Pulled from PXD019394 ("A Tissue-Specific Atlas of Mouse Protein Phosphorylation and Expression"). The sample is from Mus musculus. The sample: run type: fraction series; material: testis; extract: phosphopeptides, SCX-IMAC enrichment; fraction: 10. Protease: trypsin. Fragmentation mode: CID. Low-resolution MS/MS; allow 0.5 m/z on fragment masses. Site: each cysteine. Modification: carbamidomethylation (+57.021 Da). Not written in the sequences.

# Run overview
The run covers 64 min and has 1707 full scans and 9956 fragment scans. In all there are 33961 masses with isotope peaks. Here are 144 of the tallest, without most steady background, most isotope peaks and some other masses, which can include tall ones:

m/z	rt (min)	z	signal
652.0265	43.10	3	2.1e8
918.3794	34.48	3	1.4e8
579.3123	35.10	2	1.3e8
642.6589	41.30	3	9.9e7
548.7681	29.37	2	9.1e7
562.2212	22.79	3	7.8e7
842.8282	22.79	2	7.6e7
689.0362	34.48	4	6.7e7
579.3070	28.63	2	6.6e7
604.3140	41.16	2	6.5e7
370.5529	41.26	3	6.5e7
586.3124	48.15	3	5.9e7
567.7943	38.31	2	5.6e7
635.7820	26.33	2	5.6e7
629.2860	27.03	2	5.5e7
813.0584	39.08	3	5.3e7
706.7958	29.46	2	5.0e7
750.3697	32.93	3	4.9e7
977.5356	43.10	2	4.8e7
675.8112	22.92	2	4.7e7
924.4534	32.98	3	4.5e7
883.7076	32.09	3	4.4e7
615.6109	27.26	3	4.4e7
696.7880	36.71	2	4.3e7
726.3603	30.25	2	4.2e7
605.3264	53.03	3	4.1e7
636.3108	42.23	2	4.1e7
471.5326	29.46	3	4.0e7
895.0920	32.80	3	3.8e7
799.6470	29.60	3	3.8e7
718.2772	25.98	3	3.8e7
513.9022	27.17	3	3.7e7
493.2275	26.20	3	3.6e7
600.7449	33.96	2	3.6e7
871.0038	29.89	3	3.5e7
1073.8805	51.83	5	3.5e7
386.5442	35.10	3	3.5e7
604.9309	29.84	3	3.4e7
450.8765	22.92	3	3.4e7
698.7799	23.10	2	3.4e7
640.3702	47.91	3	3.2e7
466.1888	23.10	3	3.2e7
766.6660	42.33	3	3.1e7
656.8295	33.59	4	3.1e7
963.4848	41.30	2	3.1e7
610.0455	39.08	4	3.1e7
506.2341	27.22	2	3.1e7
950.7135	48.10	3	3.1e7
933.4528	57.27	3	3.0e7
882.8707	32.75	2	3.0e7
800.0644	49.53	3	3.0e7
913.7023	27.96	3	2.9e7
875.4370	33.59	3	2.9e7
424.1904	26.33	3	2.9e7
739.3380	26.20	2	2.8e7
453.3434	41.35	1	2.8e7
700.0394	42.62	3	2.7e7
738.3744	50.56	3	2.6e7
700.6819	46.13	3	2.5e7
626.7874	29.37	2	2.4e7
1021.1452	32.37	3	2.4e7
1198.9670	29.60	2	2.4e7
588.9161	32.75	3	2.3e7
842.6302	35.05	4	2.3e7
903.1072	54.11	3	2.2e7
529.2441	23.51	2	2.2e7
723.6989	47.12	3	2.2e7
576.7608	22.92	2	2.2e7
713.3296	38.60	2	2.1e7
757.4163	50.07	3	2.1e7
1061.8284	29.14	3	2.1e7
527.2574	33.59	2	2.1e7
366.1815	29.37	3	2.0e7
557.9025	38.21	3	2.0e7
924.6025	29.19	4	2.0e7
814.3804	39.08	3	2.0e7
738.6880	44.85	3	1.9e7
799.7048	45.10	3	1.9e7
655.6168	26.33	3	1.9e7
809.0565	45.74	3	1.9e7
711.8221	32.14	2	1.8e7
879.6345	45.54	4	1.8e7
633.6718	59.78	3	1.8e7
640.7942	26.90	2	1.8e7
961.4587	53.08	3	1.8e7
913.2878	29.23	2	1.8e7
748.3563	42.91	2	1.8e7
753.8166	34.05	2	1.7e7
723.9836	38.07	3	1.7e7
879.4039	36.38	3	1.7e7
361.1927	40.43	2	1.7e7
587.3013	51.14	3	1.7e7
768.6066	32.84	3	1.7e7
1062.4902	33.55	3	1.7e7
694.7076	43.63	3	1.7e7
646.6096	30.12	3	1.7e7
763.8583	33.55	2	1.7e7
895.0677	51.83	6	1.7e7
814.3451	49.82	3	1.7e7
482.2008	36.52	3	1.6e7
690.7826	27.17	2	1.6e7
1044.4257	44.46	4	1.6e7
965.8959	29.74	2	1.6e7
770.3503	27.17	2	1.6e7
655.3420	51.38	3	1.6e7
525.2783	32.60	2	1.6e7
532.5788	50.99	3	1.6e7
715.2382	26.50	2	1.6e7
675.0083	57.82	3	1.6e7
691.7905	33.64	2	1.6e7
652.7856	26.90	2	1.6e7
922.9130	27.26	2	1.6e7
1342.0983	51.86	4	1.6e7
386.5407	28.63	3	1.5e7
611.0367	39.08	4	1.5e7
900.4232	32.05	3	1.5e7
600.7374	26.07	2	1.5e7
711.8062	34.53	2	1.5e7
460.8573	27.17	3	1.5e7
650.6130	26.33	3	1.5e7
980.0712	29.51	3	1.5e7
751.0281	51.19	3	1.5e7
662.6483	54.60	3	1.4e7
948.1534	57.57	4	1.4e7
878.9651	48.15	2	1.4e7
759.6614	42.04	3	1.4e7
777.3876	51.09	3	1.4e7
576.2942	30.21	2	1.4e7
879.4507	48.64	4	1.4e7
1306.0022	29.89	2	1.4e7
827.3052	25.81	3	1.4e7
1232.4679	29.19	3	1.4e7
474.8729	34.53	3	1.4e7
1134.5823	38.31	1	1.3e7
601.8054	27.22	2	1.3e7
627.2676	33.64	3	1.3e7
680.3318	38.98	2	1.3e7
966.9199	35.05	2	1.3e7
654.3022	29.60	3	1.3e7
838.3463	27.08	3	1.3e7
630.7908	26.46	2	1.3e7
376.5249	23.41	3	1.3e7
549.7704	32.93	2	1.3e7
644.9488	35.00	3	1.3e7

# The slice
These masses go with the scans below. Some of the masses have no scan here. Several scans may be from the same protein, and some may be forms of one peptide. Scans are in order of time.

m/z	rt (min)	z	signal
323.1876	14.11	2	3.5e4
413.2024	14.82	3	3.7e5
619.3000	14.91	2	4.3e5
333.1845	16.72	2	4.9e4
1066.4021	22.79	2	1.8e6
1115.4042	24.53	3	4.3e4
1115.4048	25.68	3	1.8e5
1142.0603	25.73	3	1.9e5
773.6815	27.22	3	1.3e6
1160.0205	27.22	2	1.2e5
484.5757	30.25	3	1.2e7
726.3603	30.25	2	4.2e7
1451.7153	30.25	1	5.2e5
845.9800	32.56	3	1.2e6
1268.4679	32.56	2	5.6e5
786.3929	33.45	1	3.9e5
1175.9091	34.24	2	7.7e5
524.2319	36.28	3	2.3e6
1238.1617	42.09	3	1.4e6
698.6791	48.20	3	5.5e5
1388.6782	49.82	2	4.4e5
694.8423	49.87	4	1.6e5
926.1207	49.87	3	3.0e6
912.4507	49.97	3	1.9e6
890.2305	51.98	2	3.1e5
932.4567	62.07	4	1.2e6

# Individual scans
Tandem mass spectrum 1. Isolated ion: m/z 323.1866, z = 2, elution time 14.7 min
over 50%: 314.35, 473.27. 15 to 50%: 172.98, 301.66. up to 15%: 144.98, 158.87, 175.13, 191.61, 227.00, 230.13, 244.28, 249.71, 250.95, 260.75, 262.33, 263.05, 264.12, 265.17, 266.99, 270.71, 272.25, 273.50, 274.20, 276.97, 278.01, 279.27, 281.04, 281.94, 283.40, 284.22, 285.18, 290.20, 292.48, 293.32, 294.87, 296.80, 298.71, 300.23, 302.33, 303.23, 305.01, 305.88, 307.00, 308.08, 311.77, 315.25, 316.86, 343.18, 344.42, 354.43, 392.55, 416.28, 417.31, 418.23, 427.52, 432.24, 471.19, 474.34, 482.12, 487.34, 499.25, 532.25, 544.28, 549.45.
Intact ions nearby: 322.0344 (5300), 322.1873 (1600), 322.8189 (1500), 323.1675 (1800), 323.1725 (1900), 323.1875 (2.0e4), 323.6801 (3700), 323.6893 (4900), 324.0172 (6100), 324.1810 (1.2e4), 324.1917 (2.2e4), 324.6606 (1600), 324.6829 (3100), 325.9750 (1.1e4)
Peak labels: -
Putative peptide: unknown

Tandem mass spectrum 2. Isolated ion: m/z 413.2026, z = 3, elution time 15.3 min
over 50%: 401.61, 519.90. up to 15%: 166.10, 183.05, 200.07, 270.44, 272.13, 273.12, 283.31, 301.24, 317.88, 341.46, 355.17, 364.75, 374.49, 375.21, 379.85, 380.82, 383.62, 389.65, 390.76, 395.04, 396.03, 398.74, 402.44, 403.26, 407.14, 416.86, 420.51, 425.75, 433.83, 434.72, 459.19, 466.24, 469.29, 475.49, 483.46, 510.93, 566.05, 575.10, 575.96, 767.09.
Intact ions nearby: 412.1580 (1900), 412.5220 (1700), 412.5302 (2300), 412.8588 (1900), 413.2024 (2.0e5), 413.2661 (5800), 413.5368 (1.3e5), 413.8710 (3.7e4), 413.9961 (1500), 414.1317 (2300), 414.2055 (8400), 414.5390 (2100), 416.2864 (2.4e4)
Peak labels: {"y(2) +PR": 272.13, "y(7)++": 433.83, "y(9)++ +TA": 519.90, "y(10)+++ +Q": 389.65, "b(2) +AQ": 200.07, "b(3) +T": 301.24, "y(9)-H2O++": 510.93, "b(2)-NH3": 183.05, "parent-H3PO4+++": 380.82}
Putative peptide: AQTAPTKTS[+79.9663]PR, probability 0.85 or AQTAPT[+79.9663]KTSPR, probability 0.10 or AQTAPTKT[+79.9663]SPR, probability 0.05
The doubt is over which residue is modified.
From: E3 ubiquitin-protein ligase TRIP12 (Trip12, G5E870)

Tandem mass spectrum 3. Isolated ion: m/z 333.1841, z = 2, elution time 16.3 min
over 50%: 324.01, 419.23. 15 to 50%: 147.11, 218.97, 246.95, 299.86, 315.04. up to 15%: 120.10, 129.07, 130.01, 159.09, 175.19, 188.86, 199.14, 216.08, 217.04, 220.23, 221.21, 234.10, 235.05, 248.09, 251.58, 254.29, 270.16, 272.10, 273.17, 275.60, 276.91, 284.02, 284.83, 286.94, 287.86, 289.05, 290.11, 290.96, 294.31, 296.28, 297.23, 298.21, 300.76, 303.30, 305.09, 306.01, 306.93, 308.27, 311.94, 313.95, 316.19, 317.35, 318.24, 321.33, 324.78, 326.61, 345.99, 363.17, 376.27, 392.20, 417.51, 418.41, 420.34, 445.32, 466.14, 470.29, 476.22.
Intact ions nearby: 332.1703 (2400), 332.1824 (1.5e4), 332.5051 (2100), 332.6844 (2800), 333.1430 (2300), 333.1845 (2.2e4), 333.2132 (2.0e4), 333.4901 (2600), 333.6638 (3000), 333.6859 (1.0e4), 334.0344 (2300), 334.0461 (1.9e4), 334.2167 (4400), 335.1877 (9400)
Peak labels: {"y(1) +K": 147.11, "y(3) +GT": 305.09, "y(5) +GG": 419.23, "b(2) +VF": 246.95, "b(5) +GGG": 418.41, "y(1)-H2O": 129.07, "a(2)": 218.97, "parent-H2O++": 324.01, "imm. F": 120.10, "y(5) isotope": 420.34}
Putative peptide: VFGGGTK, probability 0.50
From: Ig lambda-1 chain V regions MOPC 104E/RPC20/J558/S104 (P01724), if the peptide is right

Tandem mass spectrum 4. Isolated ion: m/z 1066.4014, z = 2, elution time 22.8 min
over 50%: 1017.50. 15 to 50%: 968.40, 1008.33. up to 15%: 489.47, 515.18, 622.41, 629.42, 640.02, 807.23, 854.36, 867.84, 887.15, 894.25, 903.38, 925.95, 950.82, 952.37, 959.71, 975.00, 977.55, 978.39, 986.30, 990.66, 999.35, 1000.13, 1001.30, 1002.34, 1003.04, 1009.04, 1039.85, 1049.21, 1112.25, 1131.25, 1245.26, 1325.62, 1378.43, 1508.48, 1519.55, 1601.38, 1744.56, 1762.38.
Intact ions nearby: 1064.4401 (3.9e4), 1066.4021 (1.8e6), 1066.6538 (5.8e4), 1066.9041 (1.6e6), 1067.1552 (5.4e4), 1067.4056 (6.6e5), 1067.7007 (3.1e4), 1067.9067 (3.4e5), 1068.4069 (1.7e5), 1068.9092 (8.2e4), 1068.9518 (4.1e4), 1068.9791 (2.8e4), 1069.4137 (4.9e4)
Peak labels: {"y(6)": 807.23, "y(8) +GH": 1001.30, "y(16)++": 952.37, "b(9)": 1002.34, "b(12) +EGH": 1325.62, "y(8)-H3PO4": 903.38, "y(9)-H2O": 1112.25, "y(13)-H3PO4": 1519.55, "y(15)-H3PO4++": 867.84, "b(14)-H3PO4": 1508.48, "parent-H3PO4++": 1017.50}
Putative peptide: IDASKNEEDEGHS[+79.9663]NSS[+79.9663]PR, probability 0.45 or IDASKNEEDEGHSNS[+79.9663]S[+79.9663]PR, probability 0.45 or IDASKNEEDEGHS[+79.9663]NS[+79.9663]SPR, probability 0.10
The doubt is over which residue is modified.
From: Heterogeneous nuclear ribonucleoprotein D0 (Hnrnpd, Q60668)

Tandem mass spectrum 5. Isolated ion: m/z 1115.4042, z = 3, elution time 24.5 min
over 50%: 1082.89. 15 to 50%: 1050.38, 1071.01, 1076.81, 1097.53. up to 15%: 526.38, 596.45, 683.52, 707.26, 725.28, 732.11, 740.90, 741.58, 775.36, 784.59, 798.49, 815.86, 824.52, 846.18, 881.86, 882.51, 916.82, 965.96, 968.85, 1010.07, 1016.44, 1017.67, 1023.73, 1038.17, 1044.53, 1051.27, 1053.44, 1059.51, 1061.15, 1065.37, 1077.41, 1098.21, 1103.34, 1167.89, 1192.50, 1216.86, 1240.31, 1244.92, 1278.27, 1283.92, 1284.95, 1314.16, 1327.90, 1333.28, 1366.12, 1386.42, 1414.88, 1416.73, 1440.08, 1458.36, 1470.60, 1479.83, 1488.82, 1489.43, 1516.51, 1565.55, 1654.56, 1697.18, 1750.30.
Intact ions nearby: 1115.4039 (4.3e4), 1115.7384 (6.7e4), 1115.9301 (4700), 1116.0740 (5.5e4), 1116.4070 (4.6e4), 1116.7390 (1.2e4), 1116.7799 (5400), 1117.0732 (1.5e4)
Peak labels: {"y(5)": 596.45, "y(9)": 1050.38, "y(12)++ +GEE": 683.52, "y(13)++ +D": 740.90, "y(14)++ +S[+79.9663]": 824.52, "y(23)++": 1283.92, "y(27)++": 1458.36, "y(14)-H3PO4++": 775.36, "y(18)-H3PO4++": 1017.67, "y(19)-H3PO4++": 1061.15, "y(30)-H2O+++ or y(30)-NH3+++": 1076.81, "parent-H3PO4+++": 1082.89, "y(9) isotope": 1051.27}
Putative peptide: VTNDSSSSSSSSSS[+79.9663]DSDS[+79.9663]DGEEHDSDRAPPR, probability 0.25 or VTNDSSSSSSSSSSDS[+79.9663]DS[+79.9663]DGEEHDSDRAPPR, probability 0.15 or VTNDSSSSSSSSS[+79.9663]SDSDS[+79.9663]DGEEHDSDRAPPR, probability 0.10 or VTNDSSSSSS[+79.9663]SSSSDSDS[+79.9663]DGEEHDSDRAPPR, probability 0.10
The doubt is over which residue is modified.
From: NADH dehydrogenase (Ubiquinone) flavoprotein 3 (Ndufv3, Q91WP8), if the peptide is right

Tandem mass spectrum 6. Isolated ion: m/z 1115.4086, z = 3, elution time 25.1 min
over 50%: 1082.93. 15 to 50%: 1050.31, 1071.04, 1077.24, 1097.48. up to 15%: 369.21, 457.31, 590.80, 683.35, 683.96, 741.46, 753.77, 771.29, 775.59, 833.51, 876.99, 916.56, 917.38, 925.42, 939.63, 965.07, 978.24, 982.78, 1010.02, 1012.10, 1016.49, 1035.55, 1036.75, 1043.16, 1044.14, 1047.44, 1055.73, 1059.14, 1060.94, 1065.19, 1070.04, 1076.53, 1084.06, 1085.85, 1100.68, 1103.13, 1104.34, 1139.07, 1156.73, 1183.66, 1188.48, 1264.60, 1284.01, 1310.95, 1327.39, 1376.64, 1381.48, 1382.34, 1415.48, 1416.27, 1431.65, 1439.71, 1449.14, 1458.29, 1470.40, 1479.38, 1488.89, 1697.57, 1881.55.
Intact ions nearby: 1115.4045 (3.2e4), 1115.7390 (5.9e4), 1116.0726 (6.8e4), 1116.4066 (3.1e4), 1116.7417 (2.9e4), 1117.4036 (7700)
Peak labels: {"y(3) +PPR": 369.21, "y(8)++": 457.31, "y(9) +H": 1050.31, "y(12)++ +GEE": 683.35, "y(23)++": 1284.01, "y(24)++ +S": 1327.39, "y(27)++ +SSS": 1458.29, "b(15)": 1415.48, "b(17) +S[+79.9663]D": 1697.57, "y(14)-H3PO4++": 775.59, "y(16)-H3PO4++": 916.56, "y(19)-H3PO4++": 1060.94, "b(19)-H3PO4": 1881.55, "b(28)-H3PO4++": 1439.71, "parent-H3PO4+++": 1082.93}
Putative peptide: VTNDSSSSSSSSSSDS[+79.9663]DS[+79.9663]DGEEHDSDRAPPR, probability 0.25 or VTNDSSSSSSSS[+79.9663]SSDSDS[+79.9663]DGEEHDSDRAPPR, probability 0.10 or VTNDSSSSSSSSS[+79.9663]SDSDS[+79.9663]DGEEHDSDRAPPR, probability 0.10 or VTNDSSSSSSSSSS[+79.9663]DSDS[+79.9663]DGEEHDSDRAPPR, probability 0.10
The doubt is over which residue is modified.
From: NADH dehydrogenase (Ubiquinone) flavoprotein 3 (Ndufv3, Q91WP8), if the peptide is right

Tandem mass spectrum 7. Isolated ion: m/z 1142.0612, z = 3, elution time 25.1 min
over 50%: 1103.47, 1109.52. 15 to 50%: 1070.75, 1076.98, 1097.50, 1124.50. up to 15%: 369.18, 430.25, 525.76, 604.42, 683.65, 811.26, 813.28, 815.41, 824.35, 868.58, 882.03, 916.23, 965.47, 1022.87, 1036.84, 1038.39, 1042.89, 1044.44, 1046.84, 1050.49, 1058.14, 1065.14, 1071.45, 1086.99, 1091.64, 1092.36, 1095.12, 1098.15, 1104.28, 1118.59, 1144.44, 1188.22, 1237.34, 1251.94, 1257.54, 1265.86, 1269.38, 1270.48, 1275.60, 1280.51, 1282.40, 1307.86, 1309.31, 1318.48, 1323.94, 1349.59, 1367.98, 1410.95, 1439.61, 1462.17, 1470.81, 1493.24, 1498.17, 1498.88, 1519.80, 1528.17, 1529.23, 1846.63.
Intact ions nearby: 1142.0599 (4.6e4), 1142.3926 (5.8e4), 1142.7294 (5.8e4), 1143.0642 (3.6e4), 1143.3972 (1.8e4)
Peak labels: {"y(3) +PPR": 369.18, "y(9)": 1050.49, "y(9)++": 525.76, "y(12)++ +GEE": 683.65, "y(14)++ +S[+79.9663]D": 824.35, "y(15)++ +D": 882.03, "y(16)++ +S[+79.9663]": 965.47, "y(17)++ +D": 1022.87, "y(22)++": 1280.51, "y(23)++ +S": 1323.94, "y(25)++ +SS": 1410.95, "y(27)++ +SS": 1498.17, "b(4)": 430.25, "b(6) +SS": 604.42, "b(27)++": 1493.24, "y(20)-H3PO4++": 1144.44, "y(24)-H3PO4++": 1318.48, "b(14)-H3PO4": 1282.40, "b(18)-H3PO4": 1846.63, "b(29)-H3PO4++": 1528.17, "y(30)-H2O+++ or y(30)-NH3+++": 1103.47, "parent-H3PO4+++": 1109.52}
Putative peptide: VTNDSSSSSSSS[+79.9663]SSDS[+79.9663]DS[+79.9663]DGEEHDSDRAPPR, probability 0.40 or VTNDSSSSSSS[+79.9663]SSSDS[+79.9663]DS[+79.9663]DGEEHDSDRAPPR, probability 0.15 or VTNDSSSSSSSSS[+79.9663]SDS[+79.9663]DS[+79.9663]DGEEHDSDRAPPR, probability 0.15 or VTNDSSSSSS[+79.9663]SSSSDS[+79.9663]DS[+79.9663]DGEEHDSDRAPPR, probability 0.15
The doubt is over which residue is modified.
From: NADH dehydrogenase (Ubiquinone) flavoprotein 3 (Ndufv3, Q91WP8), if the peptide is right

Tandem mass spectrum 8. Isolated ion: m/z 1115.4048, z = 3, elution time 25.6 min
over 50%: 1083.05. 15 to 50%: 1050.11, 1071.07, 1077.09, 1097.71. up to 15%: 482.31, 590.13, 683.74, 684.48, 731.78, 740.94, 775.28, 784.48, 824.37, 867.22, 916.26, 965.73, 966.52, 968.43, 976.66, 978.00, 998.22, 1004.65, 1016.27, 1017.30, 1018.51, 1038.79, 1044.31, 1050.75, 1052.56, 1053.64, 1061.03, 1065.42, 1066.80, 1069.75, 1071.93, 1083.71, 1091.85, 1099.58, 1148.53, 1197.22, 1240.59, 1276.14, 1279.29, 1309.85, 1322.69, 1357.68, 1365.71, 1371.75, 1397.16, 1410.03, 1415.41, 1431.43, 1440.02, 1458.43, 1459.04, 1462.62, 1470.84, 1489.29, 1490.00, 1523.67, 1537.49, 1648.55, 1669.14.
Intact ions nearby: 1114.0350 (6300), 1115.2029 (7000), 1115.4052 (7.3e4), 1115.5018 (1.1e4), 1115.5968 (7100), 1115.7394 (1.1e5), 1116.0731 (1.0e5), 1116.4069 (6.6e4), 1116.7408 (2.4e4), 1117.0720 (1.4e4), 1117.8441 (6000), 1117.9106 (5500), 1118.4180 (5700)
Peak labels: {"y(9)": 1050.75, "y(18)++": 1066.80, "y(22)++": 1240.59, "b(15)": 1415.41, "y(13)-H2O": 1462.62, "y(14)-H3PO4++": 775.28, "y(16)-H3PO4++": 916.26, "y(18)-H3PO4++": 1017.30, "y(19)-H3PO4++": 1061.03, "y(29)-H3PO4++": 1523.67, "parent-H3PO4+++": 1083.05}
Putative peptide: VTNDSSSSSSSSSSDS[+79.9663]DS[+79.9663]DGEEHDSDRAPPR, probability 0.75 or VTNDSSSSSSSSSSDS[+79.9663]DSDGEEHDS[+79.9663]DRAPPR, probability 0.05
The doubt is over which residue is modified.
From: NADH dehydrogenase (Ubiquinone) flavoprotein 3 (Ndufv3, Q91WP8), if the peptide is right

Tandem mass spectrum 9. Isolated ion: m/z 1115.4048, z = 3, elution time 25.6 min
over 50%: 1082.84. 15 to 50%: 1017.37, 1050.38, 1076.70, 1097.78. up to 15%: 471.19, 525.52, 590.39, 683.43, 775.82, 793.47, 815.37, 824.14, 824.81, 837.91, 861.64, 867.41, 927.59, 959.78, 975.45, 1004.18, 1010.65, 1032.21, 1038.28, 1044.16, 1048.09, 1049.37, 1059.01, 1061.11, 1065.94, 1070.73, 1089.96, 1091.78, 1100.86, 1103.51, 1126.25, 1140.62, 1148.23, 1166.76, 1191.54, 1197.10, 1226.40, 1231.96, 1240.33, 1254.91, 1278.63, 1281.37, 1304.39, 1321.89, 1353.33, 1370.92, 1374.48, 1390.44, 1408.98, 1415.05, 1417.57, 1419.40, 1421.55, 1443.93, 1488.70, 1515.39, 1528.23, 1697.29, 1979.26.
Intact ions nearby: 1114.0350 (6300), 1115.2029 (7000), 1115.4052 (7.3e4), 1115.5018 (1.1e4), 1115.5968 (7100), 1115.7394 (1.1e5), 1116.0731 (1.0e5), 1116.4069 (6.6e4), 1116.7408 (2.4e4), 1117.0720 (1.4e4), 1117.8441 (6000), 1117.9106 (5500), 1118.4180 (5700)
Peak labels: {"y(9)": 1050.38, "y(10)++ +E": 590.39, "y(12)++ +GE": 683.43, "y(14)++ +S[+79.9663]D": 824.81, "y(21)++": 1197.10, "y(22)++ +S": 1240.33, "b(12)": 1126.25, "y(18)-H3PO4++": 1017.37, "y(19)-H3PO4++": 1061.11, "y(19)-H2O++": 1100.86, "y(22)-H3PO4++": 1191.54, "y(24)-H3PO4++": 1278.63, "y(25)-H3PO4++": 1321.89, "y(30)-H2O+++": 1076.70, "b(27)-H2O++": 1443.93, "parent-H3PO4+++": 1082.84}
Putative peptide: VTNDSSSSSSSSSS[+79.9663]DSDS[+79.9663]DGEEHDSDRAPPR, probability 0.55 or VTNDSSSSSSSSSSDS[+79.9663]DS[+79.9663]DGEEHDSDRAPPR, probability 0.15 or VTNDSSSSSSSSS[+79.9663]SDSDS[+79.9663]DGEEHDSDRAPPR, probability 0.10
The doubt is over which residue is modified.
From: NADH dehydrogenase (Ubiquinone) flavoprotein 3 (Ndufv3, Q91WP8), if the peptide is right

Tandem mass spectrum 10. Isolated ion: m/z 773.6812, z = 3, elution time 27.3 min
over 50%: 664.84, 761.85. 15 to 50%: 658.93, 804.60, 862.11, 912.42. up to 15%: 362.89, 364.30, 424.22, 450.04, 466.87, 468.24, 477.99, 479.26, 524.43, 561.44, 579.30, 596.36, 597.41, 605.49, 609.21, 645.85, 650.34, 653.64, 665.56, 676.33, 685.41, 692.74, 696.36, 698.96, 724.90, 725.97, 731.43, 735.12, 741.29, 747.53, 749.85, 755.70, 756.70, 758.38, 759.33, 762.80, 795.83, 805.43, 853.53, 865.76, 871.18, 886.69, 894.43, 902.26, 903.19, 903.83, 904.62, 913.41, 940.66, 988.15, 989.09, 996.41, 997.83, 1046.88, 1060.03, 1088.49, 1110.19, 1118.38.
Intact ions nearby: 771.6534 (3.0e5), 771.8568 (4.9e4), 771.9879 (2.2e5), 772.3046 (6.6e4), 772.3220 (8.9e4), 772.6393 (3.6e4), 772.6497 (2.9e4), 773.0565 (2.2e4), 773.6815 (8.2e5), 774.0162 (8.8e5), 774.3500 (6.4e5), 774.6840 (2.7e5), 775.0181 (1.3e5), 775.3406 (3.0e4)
Peak labels: {"y(10)++": 524.43, "y(13)++ +GDA": 645.85, "y(16)++ +GCT": 804.60, "y(17)++ +N": 862.11, "y(18)++ +T": 912.42, "y(20)++ +PA": 996.41, "y(20)+++": 664.84, "y(21)++ +T": 1046.88, "y(4)-H2O": 424.22, "b(6)-H2O": 579.30}
Putative peptide: EPTPATNGCTGDAN[+0.9840]GHPQAPTPK, probability 0.90 or EPTPATNGCTGDANGHPQ[+0.9840]APTPK, probability 0.10
The doubt is over which residue is modified.
From: Inositol-3-phosphate synthase 1 (Isyna1, Q9JHU9)

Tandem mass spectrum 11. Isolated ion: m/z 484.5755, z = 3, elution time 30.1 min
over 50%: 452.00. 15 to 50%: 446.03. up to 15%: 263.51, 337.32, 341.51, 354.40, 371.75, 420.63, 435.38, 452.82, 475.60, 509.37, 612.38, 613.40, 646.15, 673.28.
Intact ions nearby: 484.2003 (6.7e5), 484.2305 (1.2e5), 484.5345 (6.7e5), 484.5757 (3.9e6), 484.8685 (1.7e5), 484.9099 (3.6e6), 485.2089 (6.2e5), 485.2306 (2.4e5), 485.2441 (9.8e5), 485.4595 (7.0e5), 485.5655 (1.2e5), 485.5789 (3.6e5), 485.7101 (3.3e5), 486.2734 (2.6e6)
Peak labels: {"y(6)++": 337.32, "y(7)++ +S[+79.9663]": 420.63, "b(6)": 612.38, "y(7)-H3PO4++": 371.75, "b(7)-H3PO4++": 341.51, "parent-H3PO4+++": 452.00}
Putative peptide: KSGEPLS[+79.9663]PTQTVK, probability 0.90
From: Acrosomal protein KIAA1210 (Kiaa1210, E9Q0C6)

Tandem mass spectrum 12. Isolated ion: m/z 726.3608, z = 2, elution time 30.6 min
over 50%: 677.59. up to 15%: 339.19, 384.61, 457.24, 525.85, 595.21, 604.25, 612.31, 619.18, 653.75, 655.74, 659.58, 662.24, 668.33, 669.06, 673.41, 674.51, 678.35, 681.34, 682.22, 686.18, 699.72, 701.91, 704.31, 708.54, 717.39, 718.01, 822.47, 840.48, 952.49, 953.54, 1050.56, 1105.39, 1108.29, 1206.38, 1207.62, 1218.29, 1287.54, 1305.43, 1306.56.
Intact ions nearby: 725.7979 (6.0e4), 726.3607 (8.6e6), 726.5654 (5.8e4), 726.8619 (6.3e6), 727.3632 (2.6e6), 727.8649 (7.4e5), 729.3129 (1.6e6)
Peak labels: {"y(6)": 673.41, "y(7) +S[+79.9663]": 840.48, "y(9) +PL": 1050.56, "y(9)++": 525.85, "y(12)++ +SGE": 662.24, "b(6)": 612.31, "b(10)": 1105.39, "y(7)-H2O": 822.47, "y(9)-H3PO4": 952.49, "b(6)-NH3": 595.21, "b(7)-H3PO4": 681.34, "b(12)-H3PO4": 1207.62, "parent-H3PO4++": 677.59, "parent-H2O++": 717.39, "y(6) isotope": 674.51, "b(7)-H3PO4 isotope": 682.22}
Putative peptide: KSGEPLS[+79.9663]PTQTVK, probability 0.95
From: Acrosomal protein KIAA1210 (Kiaa1210, E9Q0C6)

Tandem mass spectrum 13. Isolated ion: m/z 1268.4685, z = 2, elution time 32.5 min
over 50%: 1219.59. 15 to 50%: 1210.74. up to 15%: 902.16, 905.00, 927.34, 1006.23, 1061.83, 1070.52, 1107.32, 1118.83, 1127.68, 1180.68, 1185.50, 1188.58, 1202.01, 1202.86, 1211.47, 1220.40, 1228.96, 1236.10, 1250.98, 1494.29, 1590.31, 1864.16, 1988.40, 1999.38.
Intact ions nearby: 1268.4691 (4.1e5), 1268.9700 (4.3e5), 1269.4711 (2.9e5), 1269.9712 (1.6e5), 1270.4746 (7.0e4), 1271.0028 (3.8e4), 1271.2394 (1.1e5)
Peak labels: {"y(19)++": 1127.68, "b(10)-H3PO4": 1202.01, "parent-H3PO4++": 1219.59, "b(10)-H3PO4 isotope": 1202.86}
Putative peptide: S[+79.9663]DNEEEEEEEEEEEAESTKGK, probability 0.85
From: Ceramide synthase 3 (Cers3, Q1A3B0)

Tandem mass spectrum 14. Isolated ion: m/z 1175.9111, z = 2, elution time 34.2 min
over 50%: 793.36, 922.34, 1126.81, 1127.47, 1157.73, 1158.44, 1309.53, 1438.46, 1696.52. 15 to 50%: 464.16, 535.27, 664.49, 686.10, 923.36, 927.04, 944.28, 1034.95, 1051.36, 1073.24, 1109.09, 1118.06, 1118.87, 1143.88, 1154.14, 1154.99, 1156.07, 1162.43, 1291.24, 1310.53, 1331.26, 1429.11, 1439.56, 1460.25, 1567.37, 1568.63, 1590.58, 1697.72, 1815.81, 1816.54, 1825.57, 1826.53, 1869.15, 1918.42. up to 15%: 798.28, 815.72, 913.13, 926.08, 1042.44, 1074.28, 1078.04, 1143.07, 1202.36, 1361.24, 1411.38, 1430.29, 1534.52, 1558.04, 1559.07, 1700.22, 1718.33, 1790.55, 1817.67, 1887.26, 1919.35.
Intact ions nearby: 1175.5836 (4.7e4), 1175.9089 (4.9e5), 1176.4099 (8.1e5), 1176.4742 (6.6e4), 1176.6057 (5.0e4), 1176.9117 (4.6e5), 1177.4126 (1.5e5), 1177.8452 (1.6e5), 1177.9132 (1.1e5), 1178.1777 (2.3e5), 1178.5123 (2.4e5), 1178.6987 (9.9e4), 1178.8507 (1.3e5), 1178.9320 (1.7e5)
Peak labels: {"y(4)": 464.16, "y(5) +A": 535.27, "y(6) +E": 664.49, "y(7) +E": 793.36, "y(8) +E": 922.34, "y(9) +E": 1051.36, "y(11) +EE": 1309.53, "y(12) +E": 1438.46, "y(13) +E": 1567.37, "y(14) +E": 1696.52, "y(15) +E": 1825.57, "y(17)++ +NE": 1034.95, "b(7)": 913.13, "b(8) +E": 1042.44, "b(11) +EEE": 1429.11, "b(14) +EEE": 1816.54, "y(10)-H2O": 1162.43, "b(6)-H3PO4": 686.10, "b(8)-H3PO4": 944.28, "b(9)-H3PO4": 1073.24, "b(9)-NH3": 1154.14, "b(10)-H3PO4": 1202.36, "b(11)-H3PO4": 1331.26, "b(11)-H2O": 1411.38, "b(12)-H3PO4": 1460.25, "b(14)-H3PO4": 1718.33, "b(16)-H3PO4": 1918.42, "parent-H3PO4++": 1126.81, "y(8) isotope": 923.36, "b(9)-H3PO4 isotope": 1074.28, "y(11) isotope": 1310.53, "b(11) isotope": 1430.29, "y(12) isotope": 1439.56, "y(14) isotope": 1697.72, "b(14) isotope": 1817.67, "y(15) isotope": 1826.53, "b(16)-H3PO4 isotope": 1919.35}
Putative peptide: S[+79.9663]DNEEEEEEEEEEEAESTK, probability 0.99
From: Ceramide synthase 3 (Cers3, Q1A3B0)

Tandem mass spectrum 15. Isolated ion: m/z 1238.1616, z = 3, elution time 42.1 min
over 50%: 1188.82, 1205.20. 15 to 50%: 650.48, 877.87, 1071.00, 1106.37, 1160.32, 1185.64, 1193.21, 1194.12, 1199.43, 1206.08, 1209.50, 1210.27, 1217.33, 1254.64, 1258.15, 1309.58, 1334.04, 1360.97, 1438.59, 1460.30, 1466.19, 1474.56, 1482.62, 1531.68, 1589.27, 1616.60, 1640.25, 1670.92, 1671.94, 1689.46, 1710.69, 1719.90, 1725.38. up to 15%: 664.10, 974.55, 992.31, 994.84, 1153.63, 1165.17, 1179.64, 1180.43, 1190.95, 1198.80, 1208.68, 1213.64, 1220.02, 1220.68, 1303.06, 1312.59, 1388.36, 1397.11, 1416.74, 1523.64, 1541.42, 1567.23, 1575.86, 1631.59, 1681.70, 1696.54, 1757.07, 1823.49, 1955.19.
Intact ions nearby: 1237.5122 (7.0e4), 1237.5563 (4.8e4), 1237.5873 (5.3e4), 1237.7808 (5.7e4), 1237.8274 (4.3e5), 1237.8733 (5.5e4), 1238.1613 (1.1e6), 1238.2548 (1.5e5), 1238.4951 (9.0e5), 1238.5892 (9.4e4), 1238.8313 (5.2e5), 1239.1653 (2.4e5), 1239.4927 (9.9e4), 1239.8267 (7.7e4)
Peak labels: {"y(6)": 664.10, "y(11)": 1309.58, "y(12) +E": 1438.59, "y(14) +EE": 1696.54, "y(22)++": 1360.97, "y(24)++ +VQ": 1474.56, "y(25)++ +N": 1531.68, "y(28)++ +FTQ": 1719.90, "b(5)": 650.48, "b(9)": 1106.37, "b(23)++": 1460.30, "b(25)++ +EE": 1589.27, "b(27)++ +AE": 1689.46, "y(25)-H3PO4++": 1482.62, "y(28)-H3PO4++": 1670.92, "b(8)-NH3": 974.55, "b(19)-H2O++": 1193.21, "b(26)-H3PO4++": 1575.86, "b(27)-H3PO4++": 1640.25, "parent-H3PO4+++": 1205.20}
Putative peptide: CIFTQNVQDVRS[+79.9663]DNEEEEEEEEEEEAESTK as its M+1 isotope, probability 0.98
From: Ceramide synthase 3 (Cers3, Q1A3B0)

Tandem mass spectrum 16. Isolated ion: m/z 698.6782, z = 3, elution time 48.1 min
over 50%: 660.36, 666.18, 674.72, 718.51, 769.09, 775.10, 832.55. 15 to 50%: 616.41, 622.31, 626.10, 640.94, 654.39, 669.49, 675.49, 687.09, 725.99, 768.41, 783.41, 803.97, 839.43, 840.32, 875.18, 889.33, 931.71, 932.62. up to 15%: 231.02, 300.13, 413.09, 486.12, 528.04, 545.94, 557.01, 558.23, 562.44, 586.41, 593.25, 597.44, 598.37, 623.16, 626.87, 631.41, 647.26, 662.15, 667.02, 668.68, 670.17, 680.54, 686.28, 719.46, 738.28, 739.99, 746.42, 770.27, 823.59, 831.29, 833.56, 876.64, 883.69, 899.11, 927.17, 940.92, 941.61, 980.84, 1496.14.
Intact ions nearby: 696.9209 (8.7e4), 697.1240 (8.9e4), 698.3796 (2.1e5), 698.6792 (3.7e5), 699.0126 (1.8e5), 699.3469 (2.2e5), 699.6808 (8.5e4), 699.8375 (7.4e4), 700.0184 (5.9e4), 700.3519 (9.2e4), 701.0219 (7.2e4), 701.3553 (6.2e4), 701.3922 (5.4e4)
Peak labels: {"y(9)++": 562.44, "y(11)++ +PQ": 674.72, "y(12)++ +S": 718.51, "y(13)++ +L": 775.10, "y(14)++ +D": 832.55, "y(15)++ +L": 889.33, "y(16)++ +S": 932.62, "y(16)+++": 622.31, "y(17)+++ +D": 660.36, "b(2) +DD": 231.02, "b(7)": 746.42, "b(9)++ +PQ": 486.12, "y(12)-H3PO4++": 669.49, "y(13)-H3PO4++": 725.99, "y(14)-H3PO4++": 783.41, "y(14)-H2O++": 823.59, "y(16)-H3PO4++": 883.69, "y(17)-H3PO4++": 940.92, "b(3)-H2O": 300.13, "b(4)-H2O": 413.09, "b(5)-H2O": 528.04, "a(6)": 631.41, "y(15)+++ or b(11)++": 593.25, "y(11)-H3PO4++ or y(10)++": 626.10, "parent-H3PO4+++": 666.18}
Putative peptide: DDSLDLSPQGRLS[+79.9663]DVLKR, probability 0.98
From: E3 ubiquitin-protein ligase TRIP12 (Trip12, G5E870)

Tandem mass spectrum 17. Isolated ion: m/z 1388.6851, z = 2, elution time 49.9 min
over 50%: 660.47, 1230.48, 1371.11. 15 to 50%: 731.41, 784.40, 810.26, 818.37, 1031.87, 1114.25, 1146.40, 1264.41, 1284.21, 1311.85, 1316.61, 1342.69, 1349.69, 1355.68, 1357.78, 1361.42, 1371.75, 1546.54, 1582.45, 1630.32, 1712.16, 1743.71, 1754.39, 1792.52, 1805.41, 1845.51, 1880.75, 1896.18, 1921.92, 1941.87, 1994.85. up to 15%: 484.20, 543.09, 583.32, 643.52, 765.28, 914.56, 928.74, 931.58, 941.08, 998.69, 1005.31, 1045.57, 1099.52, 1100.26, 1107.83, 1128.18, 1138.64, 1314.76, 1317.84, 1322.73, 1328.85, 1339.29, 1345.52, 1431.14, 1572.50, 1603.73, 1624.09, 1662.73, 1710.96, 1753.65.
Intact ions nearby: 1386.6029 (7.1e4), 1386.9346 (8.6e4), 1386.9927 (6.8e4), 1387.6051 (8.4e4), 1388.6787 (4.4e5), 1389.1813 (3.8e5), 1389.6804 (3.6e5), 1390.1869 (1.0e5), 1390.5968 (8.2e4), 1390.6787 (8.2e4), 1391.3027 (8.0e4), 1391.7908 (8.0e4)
Peak labels: {"y(6)": 731.41, "y(7) +S": 818.37, "y(9) +NL": 1045.57, "y(11) +GQ": 1230.48, "y(12) +D": 1345.52, "y(16)": 1743.71, "y(17) +H": 1880.75, "y(17)++": 941.08, "y(18) +N": 1994.85, "b(10)": 1146.40, "b(14)": 1546.54, "a(9)": 1005.31}
Putative peptide: TMSIVSYNHLGNNDGQNLSAPLQFR, probability 0.90
From: Inositol-3-phosphate synthase 1 (Isyna1, Q9JHU9)

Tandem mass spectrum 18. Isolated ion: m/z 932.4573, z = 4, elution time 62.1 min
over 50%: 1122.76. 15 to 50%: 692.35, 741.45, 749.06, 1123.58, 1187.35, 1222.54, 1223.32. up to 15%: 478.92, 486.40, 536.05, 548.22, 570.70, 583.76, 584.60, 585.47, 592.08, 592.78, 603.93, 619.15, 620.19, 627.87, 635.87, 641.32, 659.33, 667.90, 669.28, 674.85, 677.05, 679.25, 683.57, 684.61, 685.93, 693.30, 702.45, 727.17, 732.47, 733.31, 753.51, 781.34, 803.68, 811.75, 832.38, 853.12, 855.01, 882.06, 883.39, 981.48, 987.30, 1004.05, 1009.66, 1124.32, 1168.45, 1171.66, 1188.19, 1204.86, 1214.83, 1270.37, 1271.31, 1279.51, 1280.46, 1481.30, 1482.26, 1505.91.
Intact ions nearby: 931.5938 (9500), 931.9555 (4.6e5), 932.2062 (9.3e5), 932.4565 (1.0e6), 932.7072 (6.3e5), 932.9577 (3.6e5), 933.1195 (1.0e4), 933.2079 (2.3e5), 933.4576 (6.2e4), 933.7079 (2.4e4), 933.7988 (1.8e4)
Peak labels: {"y(15)++": 882.06, "y(18)++ +GVV": 1009.66, "y(20)++ +PE": 1122.76, "y(20)+++": 749.06, "y(21)++ +E": 1187.35, "y(22)++ +A": 1222.54, "y(23)++ +L": 1279.51, "b(9)": 1168.45, "b(10)++ +L": 641.32, "b(11)++ +A": 677.05, "b(8)-H3PO4++": 486.40, "b(11)-H3PO4++": 627.87, "b(12)-H3PO4++": 692.35, "b(16)-H3PO4++": 883.39}
Putative peptide: LRS[+79.9663]QSECQVLAEPEGVVAADWDILMQPPPRPR as its M+2 isotope, probability 0.55 or LRSQS[+79.9663]ECQVLAEPEGVVAADWDILMQPPPRPR as its M+2 isotope, probability 0.35
The doubt is over which residue is modified.
From: Acrosomal protein KIAA1210 (Kiaa1210, E9Q0C6)

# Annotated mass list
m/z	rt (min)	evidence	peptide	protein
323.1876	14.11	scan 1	unknown	-
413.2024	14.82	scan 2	AQTAPTKTS[+79.9663]PR (site uncertain)	Trip12
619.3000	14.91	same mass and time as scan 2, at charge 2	AQTAPTKTS[+79.9663]PR (site uncertain)	Trip12
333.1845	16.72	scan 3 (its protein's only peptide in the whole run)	VFGGGTK (uncertain)	Ig lambda-1 chain V regions MOPC 104E/RPC20/J558/S104 (P01724), if the peptide is right (rests on one peptide)
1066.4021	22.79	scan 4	IDASKNEEDEGHS[+79.9663]NSS[+79.9663]PR (site uncertain)	Hnrnpd
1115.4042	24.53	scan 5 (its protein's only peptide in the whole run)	VTNDSSSSSSSSSS[+79.9663]DSDS[+79.9663]DGEEHDSDRAPPR (only a guess)	Ndufv3, if the peptide is right (rests on one peptide)
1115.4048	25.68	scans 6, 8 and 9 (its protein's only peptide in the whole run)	VTNDSSSSSSSSSSDS[+79.9663]DS[+79.9663]DGEEHDSDRAPPR (uncertain)	Ndufv3, if the peptide is right (rests on one peptide)
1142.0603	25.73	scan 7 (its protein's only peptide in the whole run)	VTNDSSSSSSSS[+79.9663]SSDS[+79.9663]DS[+79.9663]DGEEHDSDRAPPR (only a guess)	Ndufv3, if the peptide is right (rests on one peptide)
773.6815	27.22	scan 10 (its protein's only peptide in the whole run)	EPTPATNGCTGDAN[+0.9840]GHPQAPTPK (site uncertain)	Isyna1 (rests on one peptide)
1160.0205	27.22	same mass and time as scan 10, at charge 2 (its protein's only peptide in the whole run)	EPTPATNGCTGDAN[+0.9840]GHPQAPTPK (site uncertain)	Isyna1 (rests on one peptide)
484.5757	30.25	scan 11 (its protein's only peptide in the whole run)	KSGEPLS[+79.9663]PTQTVK	Kiaa1210 (rests on one peptide)
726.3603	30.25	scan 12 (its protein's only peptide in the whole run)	KSGEPLS[+79.9663]PTQTVK	Kiaa1210 (rests on one peptide)
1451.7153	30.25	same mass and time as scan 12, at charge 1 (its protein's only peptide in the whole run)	KSGEPLS[+79.9663]PTQTVK	Kiaa1210 (rests on one peptide)
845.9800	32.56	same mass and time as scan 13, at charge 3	S[+79.9663]DNEEEEEEEEEEEAESTKGK	Cers3
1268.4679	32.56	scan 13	S[+79.9663]DNEEEEEEEEEEEAESTKGK	Cers3
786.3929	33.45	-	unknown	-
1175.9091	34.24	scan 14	S[+79.9663]DNEEEEEEEEEEEAESTK	Cers3
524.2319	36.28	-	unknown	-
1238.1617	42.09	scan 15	CIFTQNVQDVRS[+79.9663]DNEEEEEEEEEEEAESTK as its M+1 isotope	Cers3
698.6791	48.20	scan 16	DDSLDLSPQGRLS[+79.9663]DVLKR	Trip12
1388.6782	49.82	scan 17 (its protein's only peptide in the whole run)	TMSIVSYNHLGNNDGQNLSAPLQFR	Isyna1 (rests on one peptide)
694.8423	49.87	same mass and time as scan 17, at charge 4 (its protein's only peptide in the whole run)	TMSIVSYNHLGNNDGQNLSAPLQFR	Isyna1 (rests on one peptide)
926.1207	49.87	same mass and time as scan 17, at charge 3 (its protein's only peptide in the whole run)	TMSIVSYNHLGNNDGQNLSAPLQFR	Isyna1 (rests on one peptide)
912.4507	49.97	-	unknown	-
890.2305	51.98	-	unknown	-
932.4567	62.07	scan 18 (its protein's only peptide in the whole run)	LRS[+79.9663]QSECQVLAEPEGVVAADWDILMQPPPRPR as its M+2 isotope (site uncertain)	Kiaa1210 (rests on one peptide)

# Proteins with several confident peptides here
- Scans 2 and 16: 2 peptides of E3 ubiquitin-protein ligase TRIP12 (Trip12, G5E870). These scans cover residues 1018-1035 and 1452-1462 of its 2025 residues.
- Scans 10 and 17: 2 peptides of Inositol-3-phosphate synthase 1 (Isyna1, Q9JHU9). These scans cover residues 326-350 and 531-553 of its 557 residues.
- Scans 11, 12 and 18: 2 peptides of Acrosomal protein KIAA1210 (Kiaa1210, E9Q0C6). These scans cover residues 739-751 and 754-785 of its 1637 residues.
- Scans 13, 14 and 15: 3 peptides of Ceramide synthase 3 (Cers3, Q1A3B0). These scans cover residues 329-360 of its 383 residues.